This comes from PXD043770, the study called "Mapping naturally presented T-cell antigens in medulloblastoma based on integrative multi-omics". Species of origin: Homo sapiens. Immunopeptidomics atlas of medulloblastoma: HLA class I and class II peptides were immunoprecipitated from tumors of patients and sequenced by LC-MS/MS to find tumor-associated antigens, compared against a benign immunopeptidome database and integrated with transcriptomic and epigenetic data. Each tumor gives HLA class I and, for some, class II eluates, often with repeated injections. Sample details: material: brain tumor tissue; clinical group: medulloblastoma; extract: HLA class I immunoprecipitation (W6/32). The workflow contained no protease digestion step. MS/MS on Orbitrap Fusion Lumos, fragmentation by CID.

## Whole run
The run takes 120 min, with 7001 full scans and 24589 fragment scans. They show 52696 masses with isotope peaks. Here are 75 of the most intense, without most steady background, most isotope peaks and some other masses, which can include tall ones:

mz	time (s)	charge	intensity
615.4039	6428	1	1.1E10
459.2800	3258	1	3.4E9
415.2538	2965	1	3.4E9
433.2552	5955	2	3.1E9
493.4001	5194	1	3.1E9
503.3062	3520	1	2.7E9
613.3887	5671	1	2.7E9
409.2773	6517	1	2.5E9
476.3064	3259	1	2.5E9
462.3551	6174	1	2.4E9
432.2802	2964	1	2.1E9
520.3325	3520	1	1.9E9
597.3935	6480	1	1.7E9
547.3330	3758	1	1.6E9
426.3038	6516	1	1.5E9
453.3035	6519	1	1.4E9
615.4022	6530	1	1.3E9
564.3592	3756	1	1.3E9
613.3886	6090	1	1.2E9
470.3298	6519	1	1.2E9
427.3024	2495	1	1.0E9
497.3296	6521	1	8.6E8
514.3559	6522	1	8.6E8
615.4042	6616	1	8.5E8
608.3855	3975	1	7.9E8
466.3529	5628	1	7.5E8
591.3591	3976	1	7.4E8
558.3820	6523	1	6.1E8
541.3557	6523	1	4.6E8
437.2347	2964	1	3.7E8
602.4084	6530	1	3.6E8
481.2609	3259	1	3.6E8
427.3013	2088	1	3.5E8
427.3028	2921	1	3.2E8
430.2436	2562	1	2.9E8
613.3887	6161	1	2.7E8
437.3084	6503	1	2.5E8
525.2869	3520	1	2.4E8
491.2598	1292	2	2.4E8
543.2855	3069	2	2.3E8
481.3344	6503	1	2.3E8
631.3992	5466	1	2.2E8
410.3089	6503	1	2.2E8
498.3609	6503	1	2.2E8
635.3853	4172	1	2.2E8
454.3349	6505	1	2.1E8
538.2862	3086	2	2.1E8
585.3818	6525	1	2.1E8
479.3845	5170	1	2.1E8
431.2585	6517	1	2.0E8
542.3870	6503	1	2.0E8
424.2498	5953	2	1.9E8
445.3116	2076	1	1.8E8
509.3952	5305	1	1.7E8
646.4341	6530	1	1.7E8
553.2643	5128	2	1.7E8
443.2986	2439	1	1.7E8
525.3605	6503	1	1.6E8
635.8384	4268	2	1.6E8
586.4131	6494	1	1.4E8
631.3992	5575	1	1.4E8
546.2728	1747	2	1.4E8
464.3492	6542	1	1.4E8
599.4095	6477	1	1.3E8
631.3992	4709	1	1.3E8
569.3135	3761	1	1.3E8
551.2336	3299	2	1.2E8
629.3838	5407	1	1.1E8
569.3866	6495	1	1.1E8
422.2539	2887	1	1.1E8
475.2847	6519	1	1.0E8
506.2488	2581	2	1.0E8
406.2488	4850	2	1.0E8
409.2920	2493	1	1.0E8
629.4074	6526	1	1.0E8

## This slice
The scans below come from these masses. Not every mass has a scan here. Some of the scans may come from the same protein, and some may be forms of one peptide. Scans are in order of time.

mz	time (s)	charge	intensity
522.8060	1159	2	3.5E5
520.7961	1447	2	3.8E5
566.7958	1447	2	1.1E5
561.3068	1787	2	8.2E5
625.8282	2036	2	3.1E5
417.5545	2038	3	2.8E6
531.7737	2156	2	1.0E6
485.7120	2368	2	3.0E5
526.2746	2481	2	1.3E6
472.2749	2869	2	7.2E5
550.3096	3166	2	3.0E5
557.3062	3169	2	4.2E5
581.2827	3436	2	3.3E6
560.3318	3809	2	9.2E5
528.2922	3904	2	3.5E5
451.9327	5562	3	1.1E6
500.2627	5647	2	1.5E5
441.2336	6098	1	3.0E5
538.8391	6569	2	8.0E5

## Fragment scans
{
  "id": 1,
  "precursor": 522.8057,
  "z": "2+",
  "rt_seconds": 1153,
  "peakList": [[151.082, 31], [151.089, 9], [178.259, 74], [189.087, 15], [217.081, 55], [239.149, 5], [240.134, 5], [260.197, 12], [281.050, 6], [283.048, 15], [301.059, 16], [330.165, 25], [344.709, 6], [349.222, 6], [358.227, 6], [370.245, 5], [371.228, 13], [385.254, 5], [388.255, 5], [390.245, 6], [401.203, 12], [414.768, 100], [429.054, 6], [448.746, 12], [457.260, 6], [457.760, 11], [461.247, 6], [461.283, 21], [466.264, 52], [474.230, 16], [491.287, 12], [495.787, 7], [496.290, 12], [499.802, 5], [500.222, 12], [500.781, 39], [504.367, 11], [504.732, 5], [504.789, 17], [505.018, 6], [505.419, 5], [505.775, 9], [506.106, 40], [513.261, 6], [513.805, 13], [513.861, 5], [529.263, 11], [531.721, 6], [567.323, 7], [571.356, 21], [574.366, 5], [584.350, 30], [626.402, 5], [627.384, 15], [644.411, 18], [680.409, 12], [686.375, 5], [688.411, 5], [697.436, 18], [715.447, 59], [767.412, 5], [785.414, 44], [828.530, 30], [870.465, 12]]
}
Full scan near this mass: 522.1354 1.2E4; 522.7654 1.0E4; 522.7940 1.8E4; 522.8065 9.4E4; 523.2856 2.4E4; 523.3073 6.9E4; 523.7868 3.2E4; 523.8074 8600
Proposed peptides:
#1 SEIAQKQKL	secure, 99%
Source protein: Alpha-parvin (PARVA, Q9NVD7)
Fragment assignments: {"y2": 260.197, "y3": 388.255, "y5": 644.411, "y6": 715.447, "y6 2+": 358.227, "y7": 828.530, "y7 2+": 414.768, "b2": 217.081, "b3": 330.165, "b4": 401.203, "b5": 529.263, "b7": 785.414, "b8 2+": 457.260, "y3-H2O": 370.245, "y3-NH3": 371.228, "y5-NH3": 627.384, "b7-H2O": 767.412, "b8-NH3 2+": 448.746, "a2": 189.087, "p-H2O 2+": 513.805, "internal KQK": 385.254}

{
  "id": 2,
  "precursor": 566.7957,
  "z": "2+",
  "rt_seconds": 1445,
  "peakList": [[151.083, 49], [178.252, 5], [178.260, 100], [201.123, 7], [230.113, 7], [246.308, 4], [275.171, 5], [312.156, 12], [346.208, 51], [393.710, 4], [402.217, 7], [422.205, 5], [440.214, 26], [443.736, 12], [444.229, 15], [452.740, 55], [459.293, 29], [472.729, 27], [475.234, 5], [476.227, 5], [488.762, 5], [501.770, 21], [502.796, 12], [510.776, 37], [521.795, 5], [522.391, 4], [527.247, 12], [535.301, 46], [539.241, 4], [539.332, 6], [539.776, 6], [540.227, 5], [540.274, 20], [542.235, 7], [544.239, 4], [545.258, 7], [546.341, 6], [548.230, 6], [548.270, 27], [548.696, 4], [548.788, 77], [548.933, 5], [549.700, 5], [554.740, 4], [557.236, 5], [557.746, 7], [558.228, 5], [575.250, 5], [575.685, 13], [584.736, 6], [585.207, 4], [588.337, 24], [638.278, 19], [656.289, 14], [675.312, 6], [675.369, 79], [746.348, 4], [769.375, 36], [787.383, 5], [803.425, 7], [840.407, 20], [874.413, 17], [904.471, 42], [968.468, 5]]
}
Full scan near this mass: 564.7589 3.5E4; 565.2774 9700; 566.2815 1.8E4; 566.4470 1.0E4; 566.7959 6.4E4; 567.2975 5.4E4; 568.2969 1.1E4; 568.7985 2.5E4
Proposed peptides:
#1 EVTQSEIAQK	secure, 99%
Source protein: Alpha-parvin (PARVA, Q9NVD7)
Fragment assignments: {"y2": 275.171, "y3": 346.208, "y4": 459.293, "y5": 588.337, "y6": 675.369, "y7": 803.425, "y7 2+": 402.217, "y8": 904.471, "y8 2+": 452.740, "b5": 545.258, "b7": 787.383, "y8-H2O 2+": 443.736, "y8-NH3 2+": 444.229, "b3-H2O": 312.156, "b4-H2O": 440.214, "b5-H2O": 527.247, "b6-H2O": 656.289, "b7-H2O": 769.375, "b8-H2O": 840.407, "b9-H2O": 968.468, "a2": 201.123, "internal TQ": 230.113}

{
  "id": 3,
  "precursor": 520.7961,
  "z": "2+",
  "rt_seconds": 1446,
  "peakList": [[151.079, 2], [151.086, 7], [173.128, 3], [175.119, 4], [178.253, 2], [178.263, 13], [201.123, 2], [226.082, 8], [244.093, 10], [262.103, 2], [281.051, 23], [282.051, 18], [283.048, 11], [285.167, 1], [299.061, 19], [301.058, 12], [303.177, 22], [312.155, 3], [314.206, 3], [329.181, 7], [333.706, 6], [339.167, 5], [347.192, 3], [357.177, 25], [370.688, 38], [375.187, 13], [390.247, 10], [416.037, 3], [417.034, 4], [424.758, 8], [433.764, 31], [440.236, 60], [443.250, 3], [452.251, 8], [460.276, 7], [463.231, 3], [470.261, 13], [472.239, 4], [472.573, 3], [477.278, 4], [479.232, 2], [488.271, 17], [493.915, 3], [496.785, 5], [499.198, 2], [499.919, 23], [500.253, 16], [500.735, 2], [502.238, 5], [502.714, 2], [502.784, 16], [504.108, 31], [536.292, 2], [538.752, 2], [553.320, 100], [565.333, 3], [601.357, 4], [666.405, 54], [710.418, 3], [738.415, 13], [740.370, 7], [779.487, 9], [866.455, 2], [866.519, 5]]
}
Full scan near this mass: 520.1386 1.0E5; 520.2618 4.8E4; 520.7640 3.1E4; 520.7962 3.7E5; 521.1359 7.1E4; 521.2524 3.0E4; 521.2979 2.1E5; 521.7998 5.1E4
Proposed peptides:
#1 SSSLIIHQR	secure, 99%
Source protein: Zinc finger protein with KRAB and SCAN domains 2 (ZKSCAN2, Q63HK3) (or a close relative)
Fragment assignments: {"y1": 175.119, "y2": 303.177, "y3": 440.236, "y4": 553.320, "y5": 666.405, "y5 2+": 333.706, "y6": 779.487, "y6 2+": 390.247, "y7": 866.519, "y7 2+": 433.764, "y8 2+": 477.278, "b3": 262.103, "b4": 375.187, "b5": 488.271, "b6": 601.357, "b7": 738.415, "y2-H2O": 285.167, "y4-NH3": 536.292, "y7-H2O 2+": 424.758, "b3-H2O": 244.093, "b4-H2O": 357.177, "b5-H2O": 470.261, "a4": 347.192, "a5": 460.276, "a7": 710.418, "internal SL-CO": 173.128, "internal SL": 201.123, "internal SLI": 314.206}

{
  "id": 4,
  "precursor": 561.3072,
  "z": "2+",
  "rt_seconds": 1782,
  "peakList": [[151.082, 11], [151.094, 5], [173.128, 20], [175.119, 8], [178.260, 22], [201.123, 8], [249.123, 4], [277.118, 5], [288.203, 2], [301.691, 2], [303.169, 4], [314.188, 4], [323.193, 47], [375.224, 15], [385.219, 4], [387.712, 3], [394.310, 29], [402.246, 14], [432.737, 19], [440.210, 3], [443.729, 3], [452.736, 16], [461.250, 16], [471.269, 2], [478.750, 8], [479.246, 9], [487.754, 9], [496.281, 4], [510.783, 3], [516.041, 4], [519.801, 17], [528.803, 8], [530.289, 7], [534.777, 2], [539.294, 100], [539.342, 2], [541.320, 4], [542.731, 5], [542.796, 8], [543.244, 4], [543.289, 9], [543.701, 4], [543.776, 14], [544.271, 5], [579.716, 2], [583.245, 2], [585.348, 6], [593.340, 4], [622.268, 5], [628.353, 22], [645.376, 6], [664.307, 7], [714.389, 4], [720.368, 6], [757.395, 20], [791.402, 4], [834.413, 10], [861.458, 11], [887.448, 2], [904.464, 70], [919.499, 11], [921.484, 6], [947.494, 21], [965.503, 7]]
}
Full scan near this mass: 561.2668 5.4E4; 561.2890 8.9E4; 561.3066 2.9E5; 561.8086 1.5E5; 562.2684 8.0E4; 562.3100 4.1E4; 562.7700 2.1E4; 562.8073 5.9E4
Proposed peptides:
#1 TVFESRNLR	secure, 99%
Source protein: Protein FAM174C (FAM174C, Q9BVV8)
Fragment assignments: {"y1": 175.119, "y2": 288.203, "y3": 402.246, "y5": 645.376, "y5 2+": 323.193, "y6 2+": 387.712, "y7": 921.484, "y7 2+": 461.250, "y8 2+": 510.783, "b2": 201.123, "b6": 720.368, "b7": 834.413, "b8": 947.494, "y3-NH3": 385.219, "y4-NH3": 541.320, "y5-NH3": 628.353, "y5-H2O 2+": 314.188, "y6-NH3": 757.395, "y7-NH3": 904.464, "y7-NH3 2+": 452.736, "a2": 173.128, "a8": 919.499, "internal FE-CO": 249.123, "internal FE": 277.118, "internal SRNL": 471.269}

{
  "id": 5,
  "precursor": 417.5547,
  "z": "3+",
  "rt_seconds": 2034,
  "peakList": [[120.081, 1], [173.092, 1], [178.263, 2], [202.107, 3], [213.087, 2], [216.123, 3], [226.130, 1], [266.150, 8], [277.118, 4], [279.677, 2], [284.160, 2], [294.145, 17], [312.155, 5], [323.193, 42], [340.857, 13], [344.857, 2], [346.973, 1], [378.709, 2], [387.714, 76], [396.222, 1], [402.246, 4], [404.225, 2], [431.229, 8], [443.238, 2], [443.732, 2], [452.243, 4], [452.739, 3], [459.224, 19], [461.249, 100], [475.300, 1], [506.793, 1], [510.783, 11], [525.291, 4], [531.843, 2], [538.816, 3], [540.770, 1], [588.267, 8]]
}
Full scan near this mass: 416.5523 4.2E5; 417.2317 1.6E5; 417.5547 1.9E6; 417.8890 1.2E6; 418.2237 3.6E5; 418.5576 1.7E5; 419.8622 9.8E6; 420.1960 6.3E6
Against scan 4, this peptide measures about 129.04 Da heavier. The peaks in common include scan 4's y3, y5 2+, y6 2+, y7 2+ and y8 2+.
Proposed peptides:
#1 ETVFESRNLR	secure, 99%
Source protein: Protein FAM174C (FAM174C, Q9BVV8)
Fragment assignments: {"y3": 402.246, "y4 2+": 279.677, "y5 2+": 323.193, "y6 2+": 387.714, "y7 2+": 461.249, "y8 2+": 510.783, "y8 3+": 340.857, "y6-H2O 2+": 378.709, "y7-H2O 2+": 452.243, "y7-NH3 2+": 452.739, "b2-H2O": 213.087, "b3-H2O": 312.155, "b4-H2O": 459.224, "b5-H2O": 588.267, "internal FE": 277.118, "F immonium": 120.081}

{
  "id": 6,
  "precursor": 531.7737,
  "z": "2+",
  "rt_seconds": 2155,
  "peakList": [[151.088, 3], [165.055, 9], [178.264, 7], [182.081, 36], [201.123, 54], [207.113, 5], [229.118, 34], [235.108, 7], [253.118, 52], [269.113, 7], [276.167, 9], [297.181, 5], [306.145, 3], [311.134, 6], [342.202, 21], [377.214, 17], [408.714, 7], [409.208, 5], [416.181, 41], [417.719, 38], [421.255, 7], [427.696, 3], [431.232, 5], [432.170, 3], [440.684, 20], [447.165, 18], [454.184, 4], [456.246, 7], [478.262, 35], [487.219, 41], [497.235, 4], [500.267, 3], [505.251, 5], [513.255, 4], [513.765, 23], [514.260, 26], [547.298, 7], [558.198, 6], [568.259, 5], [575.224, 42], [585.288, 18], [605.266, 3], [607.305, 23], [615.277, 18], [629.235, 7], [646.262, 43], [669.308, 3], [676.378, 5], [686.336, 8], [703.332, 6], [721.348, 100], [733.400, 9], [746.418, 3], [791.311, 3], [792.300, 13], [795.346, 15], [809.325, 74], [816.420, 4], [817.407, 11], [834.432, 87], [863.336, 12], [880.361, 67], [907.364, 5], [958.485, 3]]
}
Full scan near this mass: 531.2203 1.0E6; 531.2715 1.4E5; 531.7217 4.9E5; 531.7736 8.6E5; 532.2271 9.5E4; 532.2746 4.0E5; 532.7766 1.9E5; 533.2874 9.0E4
Proposed peptides:
#1 LDQEVTTTR	probable, 90%
#2 LDQVETTTR	outside chance, 5%
Source protein: Zinc finger protein with KRAB and SCAN domains 2 (ZKSCAN2, Q63HK3)
Fragment assignments, assuming the first: {"y2": 276.167, "y3": 377.214, "y4": 478.262, "y7": 834.432, "y7 2+": 417.719, "b2": 229.118, "b5": 585.288, "b6": 686.336, "y7-H2O": 816.420, "y7-NH3": 817.407, "y7-H2O 2+": 408.714, "y7-NH3 2+": 409.208, "b5-NH3": 568.259, "b6-NH3": 669.308, "a2": 201.123}
Likely also present: GM(ox)NQQAYAY (2+, m/z 531.22): y1 182.081, y2 253.118, y3 416.181, b4 447.165, y4 487.219, b5 575.224, y5 615.277, b6 646.262, b7 809.325, b8 880.361

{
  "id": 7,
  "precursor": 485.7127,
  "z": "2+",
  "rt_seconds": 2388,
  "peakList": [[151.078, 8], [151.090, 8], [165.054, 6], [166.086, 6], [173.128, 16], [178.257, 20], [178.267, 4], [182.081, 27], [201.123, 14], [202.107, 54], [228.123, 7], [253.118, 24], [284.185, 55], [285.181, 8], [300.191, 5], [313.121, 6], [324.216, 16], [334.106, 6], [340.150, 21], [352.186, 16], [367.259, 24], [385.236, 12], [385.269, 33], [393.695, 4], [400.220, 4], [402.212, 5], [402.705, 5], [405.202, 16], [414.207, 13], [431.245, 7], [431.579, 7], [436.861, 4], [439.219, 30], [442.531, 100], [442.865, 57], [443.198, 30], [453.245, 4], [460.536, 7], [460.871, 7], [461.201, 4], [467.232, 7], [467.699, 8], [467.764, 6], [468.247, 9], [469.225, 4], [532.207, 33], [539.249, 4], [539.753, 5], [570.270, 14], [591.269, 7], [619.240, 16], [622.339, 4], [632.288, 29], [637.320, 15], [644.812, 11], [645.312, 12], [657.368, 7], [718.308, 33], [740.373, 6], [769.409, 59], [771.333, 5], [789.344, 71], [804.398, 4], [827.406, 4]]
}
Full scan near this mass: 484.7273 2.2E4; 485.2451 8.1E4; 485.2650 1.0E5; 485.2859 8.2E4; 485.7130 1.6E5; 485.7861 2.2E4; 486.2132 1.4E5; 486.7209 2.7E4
Proposed peptides:
#1 GEM(ox)PTSVAY	secure, 99%
Source protein: Misshapen-like kinase 1 (MINK1, Q8N4C8) (or a close relative)
Fragment assignments: {"y1": 182.081, "y2": 253.118, "y3": 352.186, "y4": 439.219, "y6": 637.320, "b3": 334.106, "b5": 532.207, "b6": 619.240, "b7": 718.308, "b8": 789.344, "b8-H2O": 771.333}

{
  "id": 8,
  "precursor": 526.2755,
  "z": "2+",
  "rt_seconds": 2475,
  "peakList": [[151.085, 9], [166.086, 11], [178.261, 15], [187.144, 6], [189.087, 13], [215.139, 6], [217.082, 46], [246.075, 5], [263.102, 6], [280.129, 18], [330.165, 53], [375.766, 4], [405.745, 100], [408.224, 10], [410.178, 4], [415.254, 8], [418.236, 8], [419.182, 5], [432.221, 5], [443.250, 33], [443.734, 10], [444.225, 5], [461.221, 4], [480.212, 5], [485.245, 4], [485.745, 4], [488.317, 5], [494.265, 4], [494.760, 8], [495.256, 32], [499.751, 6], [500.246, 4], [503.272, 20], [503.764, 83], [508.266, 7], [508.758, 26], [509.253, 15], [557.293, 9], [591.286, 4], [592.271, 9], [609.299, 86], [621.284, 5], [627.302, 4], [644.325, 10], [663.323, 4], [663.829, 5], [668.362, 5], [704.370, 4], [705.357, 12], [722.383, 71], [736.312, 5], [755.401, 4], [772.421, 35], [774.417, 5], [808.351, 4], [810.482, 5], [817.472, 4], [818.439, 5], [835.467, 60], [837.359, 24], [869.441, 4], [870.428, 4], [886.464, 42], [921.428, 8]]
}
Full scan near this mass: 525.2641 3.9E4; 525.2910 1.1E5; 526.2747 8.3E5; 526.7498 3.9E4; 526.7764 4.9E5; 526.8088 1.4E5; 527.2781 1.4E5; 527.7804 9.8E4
Proposed peptides:
#1 SEIINSKNF	secure, 99%
Source protein: Transmembrane protein 43 (TMEM43, Q9BTV4)
Fragment assignments: {"y1": 166.086, "y2": 280.129, "y3": 408.224, "y4": 495.256, "y5": 609.299, "y6": 722.383, "y7": 835.467, "y7 2+": 418.236, "b2": 217.082, "b3": 330.165, "b4": 443.250, "b5": 557.293, "b6": 644.325, "b7": 772.421, "b8": 886.464, "b8 2+": 443.734, "y2-NH3": 263.102, "y5-H2O": 591.286, "y5-NH3": 592.271, "y6-H2O": 704.370, "y6-NH3": 705.357, "y7-NH3": 818.439, "b6-NH3": 627.302, "b7-NH3": 755.401, "b8-NH3": 869.441, "a2": 189.087, "a4": 415.254}

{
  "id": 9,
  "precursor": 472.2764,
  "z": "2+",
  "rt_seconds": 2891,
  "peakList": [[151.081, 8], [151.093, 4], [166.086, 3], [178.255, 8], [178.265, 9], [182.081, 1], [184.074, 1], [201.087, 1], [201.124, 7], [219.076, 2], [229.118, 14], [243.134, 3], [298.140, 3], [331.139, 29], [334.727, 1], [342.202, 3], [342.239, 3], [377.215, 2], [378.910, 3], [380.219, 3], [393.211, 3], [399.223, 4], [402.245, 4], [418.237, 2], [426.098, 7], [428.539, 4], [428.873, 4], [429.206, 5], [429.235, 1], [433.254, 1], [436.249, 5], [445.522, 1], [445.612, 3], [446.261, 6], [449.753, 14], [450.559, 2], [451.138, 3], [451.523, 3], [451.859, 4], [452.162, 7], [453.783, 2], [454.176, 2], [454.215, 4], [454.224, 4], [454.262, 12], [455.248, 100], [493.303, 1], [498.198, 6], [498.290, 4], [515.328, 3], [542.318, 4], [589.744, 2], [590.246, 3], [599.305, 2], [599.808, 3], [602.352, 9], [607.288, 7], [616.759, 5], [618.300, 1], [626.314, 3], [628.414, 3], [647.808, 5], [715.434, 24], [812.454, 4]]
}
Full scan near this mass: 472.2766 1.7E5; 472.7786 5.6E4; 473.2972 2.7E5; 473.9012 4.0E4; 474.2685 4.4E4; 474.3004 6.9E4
Proposed peptides:
#1 VEIGVADKI	secure, 99%
Source protein: N-myc-interactor (NMI, Q13287)
Fragment assignments: {"y4": 446.261, "y6": 602.352, "y7": 715.434, "b2": 229.118, "b3": 342.202, "b4": 399.223, "b5": 498.290, "b8": 812.454, "y4-NH3": 429.235, "a2": 201.124}
Likely also present: DTVLIGAVR (2+, m/z 472.28): y4 402.245, y5 515.328, b5 542.318, y6 628.414

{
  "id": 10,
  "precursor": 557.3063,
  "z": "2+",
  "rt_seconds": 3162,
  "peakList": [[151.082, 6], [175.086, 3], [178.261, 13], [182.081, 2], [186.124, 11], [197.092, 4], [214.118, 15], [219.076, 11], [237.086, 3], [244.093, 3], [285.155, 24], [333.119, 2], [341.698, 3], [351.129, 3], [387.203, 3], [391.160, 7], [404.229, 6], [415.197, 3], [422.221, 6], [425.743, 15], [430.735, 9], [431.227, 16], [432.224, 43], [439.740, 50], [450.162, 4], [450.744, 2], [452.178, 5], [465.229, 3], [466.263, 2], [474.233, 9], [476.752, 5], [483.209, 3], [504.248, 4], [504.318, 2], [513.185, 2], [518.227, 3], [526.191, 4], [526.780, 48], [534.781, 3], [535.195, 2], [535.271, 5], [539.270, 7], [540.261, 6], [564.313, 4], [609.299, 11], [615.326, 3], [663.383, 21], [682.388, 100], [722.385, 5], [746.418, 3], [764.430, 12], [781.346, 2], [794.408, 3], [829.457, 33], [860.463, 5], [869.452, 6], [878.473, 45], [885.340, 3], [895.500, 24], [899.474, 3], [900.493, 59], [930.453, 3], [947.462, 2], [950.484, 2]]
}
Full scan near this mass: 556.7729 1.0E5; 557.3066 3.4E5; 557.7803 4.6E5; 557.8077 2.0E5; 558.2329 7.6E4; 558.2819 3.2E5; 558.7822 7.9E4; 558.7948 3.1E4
Proposed peptides:
#1 NVAFPPEALR	probable, 90%
Source protein: Patatin-like phospholipase domain-containing protein 2 (PNPLA2, Q96AD5)
Fragment assignments: {"y6": 682.388, "y6 2+": 341.698, "y7": 829.457, "y8": 900.493, "b2": 214.118, "b3": 285.155, "b4": 432.224, "b2-NH3": 197.092, "b4-NH3": 415.197, "b6-NH3": 609.299, "a2": 186.124, "a4": 404.229}

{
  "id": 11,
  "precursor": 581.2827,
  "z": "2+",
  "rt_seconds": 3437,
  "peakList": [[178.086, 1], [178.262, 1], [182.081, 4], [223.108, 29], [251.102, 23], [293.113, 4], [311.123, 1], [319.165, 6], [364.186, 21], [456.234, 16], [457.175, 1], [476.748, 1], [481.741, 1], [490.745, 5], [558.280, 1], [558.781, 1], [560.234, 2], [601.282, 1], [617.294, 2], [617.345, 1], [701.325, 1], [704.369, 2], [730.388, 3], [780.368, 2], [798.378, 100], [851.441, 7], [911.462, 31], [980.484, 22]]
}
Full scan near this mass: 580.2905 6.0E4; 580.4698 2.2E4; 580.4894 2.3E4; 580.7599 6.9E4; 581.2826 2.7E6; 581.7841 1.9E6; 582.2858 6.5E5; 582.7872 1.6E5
Proposed peptides:
#1 SYLPRSFEY	secure, 99%
Source protein: Zinc finger protein 844 (ZNF844, Q08AG5)
Fragment assignments: {"y1": 182.081, "y2": 311.123, "y5": 701.325, "y6": 798.378, "y7": 911.462, "y7 2+": 456.234, "b2": 251.102, "b3": 364.186, "b5": 617.345, "b6": 704.369, "b7": 851.441, "b8": 980.484, "b8 2+": 490.745, "y2-H2O": 293.113, "y6-H2O": 780.368, "b8-H2O 2+": 481.741, "a2": 223.108}

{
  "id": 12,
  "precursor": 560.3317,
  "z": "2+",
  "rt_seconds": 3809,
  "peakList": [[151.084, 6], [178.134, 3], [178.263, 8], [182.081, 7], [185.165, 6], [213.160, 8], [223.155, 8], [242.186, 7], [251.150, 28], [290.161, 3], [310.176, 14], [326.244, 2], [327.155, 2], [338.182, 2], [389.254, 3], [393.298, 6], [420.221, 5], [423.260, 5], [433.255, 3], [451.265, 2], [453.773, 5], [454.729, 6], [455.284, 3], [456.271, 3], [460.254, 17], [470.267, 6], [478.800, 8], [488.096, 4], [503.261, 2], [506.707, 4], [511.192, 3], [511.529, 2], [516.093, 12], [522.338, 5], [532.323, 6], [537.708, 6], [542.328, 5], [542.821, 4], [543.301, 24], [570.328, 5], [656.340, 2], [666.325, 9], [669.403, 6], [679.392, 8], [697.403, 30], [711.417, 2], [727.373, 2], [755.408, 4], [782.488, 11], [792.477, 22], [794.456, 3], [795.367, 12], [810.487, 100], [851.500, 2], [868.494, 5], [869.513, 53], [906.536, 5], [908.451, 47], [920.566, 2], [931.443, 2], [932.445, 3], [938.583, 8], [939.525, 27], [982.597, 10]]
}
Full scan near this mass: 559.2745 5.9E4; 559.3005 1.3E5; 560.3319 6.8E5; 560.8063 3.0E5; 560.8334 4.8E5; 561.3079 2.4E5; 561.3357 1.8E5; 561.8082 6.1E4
Proposed peptides:
#1 AVLQWVLKY	probable, 85%
Source protein: 2-acylglycerol O-acyltransferase 1 (MOGAT1, Q96PD6)
Fragment assignments: {"y1": 182.081, "y2": 310.176, "y3": 423.260, "b6": 697.403, "b7": 810.487, "b8": 938.583, "b6-H2O": 679.392, "b7-H2O": 792.477, "b8-H2O": 920.566, "a7": 782.488}

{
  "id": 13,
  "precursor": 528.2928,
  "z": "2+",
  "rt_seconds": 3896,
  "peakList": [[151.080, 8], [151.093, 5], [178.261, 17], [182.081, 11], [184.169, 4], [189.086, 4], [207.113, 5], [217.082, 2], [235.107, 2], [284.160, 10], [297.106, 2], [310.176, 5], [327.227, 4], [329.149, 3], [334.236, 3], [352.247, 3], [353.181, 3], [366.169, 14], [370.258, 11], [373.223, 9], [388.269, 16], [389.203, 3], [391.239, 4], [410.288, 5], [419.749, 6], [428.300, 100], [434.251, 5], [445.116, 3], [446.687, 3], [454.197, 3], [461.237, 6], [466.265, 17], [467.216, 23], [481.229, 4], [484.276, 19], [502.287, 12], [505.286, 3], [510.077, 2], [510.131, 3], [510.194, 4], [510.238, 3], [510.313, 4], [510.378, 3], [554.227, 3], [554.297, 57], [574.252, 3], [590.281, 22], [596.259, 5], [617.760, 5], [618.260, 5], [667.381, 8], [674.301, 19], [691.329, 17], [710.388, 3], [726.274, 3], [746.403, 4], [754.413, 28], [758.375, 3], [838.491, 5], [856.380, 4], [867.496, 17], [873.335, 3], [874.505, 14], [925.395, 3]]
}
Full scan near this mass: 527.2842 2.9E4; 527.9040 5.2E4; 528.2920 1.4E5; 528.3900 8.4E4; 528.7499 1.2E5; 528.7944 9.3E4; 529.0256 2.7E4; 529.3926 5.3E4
Proposed peptides:
#1 STISLPFKY	secure, 99%
Source protein: Zinc finger protein 844 (ZNF844, Q08AG5)
Fragment assignments: {"y1": 182.081, "y2": 310.176, "y4": 554.297, "y5": 667.381, "y6": 754.413, "y7": 867.496, "y7 2+": 434.251, "b2": 189.086, "b4": 389.203, "b5": 502.287, "b7": 746.403, "b8": 874.505, "b3-H2O": 284.160, "b5-H2O": 484.276, "internal PFK": 373.223}
Likely also present: AEIFETSM(ox)L (2+, m/z 528.75): y3 366.169, b4 461.237, y4 467.216, b5 590.281, y5 596.259, b6 691.329, b8 925.395

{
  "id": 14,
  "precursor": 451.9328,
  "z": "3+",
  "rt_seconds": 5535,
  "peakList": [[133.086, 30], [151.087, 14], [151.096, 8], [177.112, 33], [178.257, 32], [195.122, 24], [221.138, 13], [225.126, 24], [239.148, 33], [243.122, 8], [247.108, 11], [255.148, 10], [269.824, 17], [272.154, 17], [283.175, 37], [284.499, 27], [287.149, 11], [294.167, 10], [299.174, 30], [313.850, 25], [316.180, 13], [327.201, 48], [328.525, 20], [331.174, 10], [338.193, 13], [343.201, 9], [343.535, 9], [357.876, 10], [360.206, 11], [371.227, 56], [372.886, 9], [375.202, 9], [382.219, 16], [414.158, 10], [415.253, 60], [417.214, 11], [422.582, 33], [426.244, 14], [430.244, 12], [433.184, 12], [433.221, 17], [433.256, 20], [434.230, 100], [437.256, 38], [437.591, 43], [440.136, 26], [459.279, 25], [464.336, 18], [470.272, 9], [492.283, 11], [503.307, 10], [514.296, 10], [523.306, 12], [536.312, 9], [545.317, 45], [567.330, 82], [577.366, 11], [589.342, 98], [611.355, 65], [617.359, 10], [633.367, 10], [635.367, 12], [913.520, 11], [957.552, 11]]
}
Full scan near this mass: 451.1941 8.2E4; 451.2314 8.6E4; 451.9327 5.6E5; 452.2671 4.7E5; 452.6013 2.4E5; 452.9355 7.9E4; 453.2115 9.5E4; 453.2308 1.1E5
Proposed peptides: unidentified

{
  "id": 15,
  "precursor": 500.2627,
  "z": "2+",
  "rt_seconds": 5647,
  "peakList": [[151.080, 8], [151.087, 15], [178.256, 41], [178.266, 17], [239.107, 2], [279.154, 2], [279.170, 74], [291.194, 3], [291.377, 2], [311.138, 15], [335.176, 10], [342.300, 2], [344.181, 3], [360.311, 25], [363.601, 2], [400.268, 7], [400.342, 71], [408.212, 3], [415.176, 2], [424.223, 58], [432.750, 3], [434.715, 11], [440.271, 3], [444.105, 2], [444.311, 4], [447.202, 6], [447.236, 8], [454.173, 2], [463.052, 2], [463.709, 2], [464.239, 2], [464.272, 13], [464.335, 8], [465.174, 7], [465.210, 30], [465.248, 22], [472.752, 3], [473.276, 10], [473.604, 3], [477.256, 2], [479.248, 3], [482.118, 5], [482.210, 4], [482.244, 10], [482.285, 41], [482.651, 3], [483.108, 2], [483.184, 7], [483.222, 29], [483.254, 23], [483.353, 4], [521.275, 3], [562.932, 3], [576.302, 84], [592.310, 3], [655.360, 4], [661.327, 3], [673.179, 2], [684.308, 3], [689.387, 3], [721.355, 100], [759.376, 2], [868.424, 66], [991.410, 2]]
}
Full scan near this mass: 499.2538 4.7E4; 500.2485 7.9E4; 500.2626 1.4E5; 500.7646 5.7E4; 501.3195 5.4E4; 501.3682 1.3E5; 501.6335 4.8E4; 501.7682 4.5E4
Proposed peptides:
#1 YFLPAEFL	secure, 99%
Source protein: Ester hydrolase C11orf54 (C11orf54, Q9H0W9)
Fragment assignments: {"y2": 279.170, "y3": 408.212, "y4": 479.248, "y5": 576.302, "y6": 689.387, "b2": 311.138, "b3": 424.223, "b4": 521.275, "b5": 592.310, "b6": 721.355, "b7": 868.424}

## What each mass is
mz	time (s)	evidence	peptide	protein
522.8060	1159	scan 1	SEIAQKQKL	PARVA
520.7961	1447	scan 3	SSSLIIHQR	ZKSCAN2 (or a close relative)
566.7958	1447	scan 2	EVTQSEIAQK	PARVA
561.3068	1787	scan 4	TVFESRNLR	FAM174C
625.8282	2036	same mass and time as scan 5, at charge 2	ETVFESRNLR	FAM174C
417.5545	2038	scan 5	ETVFESRNLR	FAM174C
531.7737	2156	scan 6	LDQEVTTTR	ZKSCAN2
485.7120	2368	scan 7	GEM(ox)PTSVAY	MINK1 (or a close relative)
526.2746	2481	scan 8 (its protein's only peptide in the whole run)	SEIINSKNF	TMEM43 (rests on one peptide)
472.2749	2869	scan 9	VEIGVADKI	NMI
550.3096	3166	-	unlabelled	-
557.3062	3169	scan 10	NVAFPPEALR	PNPLA2
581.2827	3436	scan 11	SYLPRSFEY	ZNF844
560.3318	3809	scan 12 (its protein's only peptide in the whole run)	AVLQWVLKY	MOGAT1 (rests on one peptide)
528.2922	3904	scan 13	STISLPFKY	ZNF844
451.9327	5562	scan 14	unlabelled	-
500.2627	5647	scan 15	YFLPAEFL	C11orf54
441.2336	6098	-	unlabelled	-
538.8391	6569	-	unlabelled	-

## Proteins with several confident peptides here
- Scans 1 and 2: 2 peptides of Alpha-parvin (PARVA, Q9NVD7). These scans cover residues 145-157 of its 372 residues.
- Scans 3 and 6: 2 peptides of Zinc finger protein with KRAB and SCAN domains 2 (ZKSCAN2, Q63HK3). These scans cover residues 212-220 and 843-851 of its 967 residues. 1 of the peptides could also come from a close relative.
- Scans 4 and 5: 2 peptides of Protein FAM174C (FAM174C, Q9BVV8). These scans cover residues 123-132 of its 132 residues.
- Scans 11 and 13: 2 peptides of Zinc finger protein 844 (ZNF844, Q08AG5). These scans cover residues 567-575 and 595-603 of its 666 residues.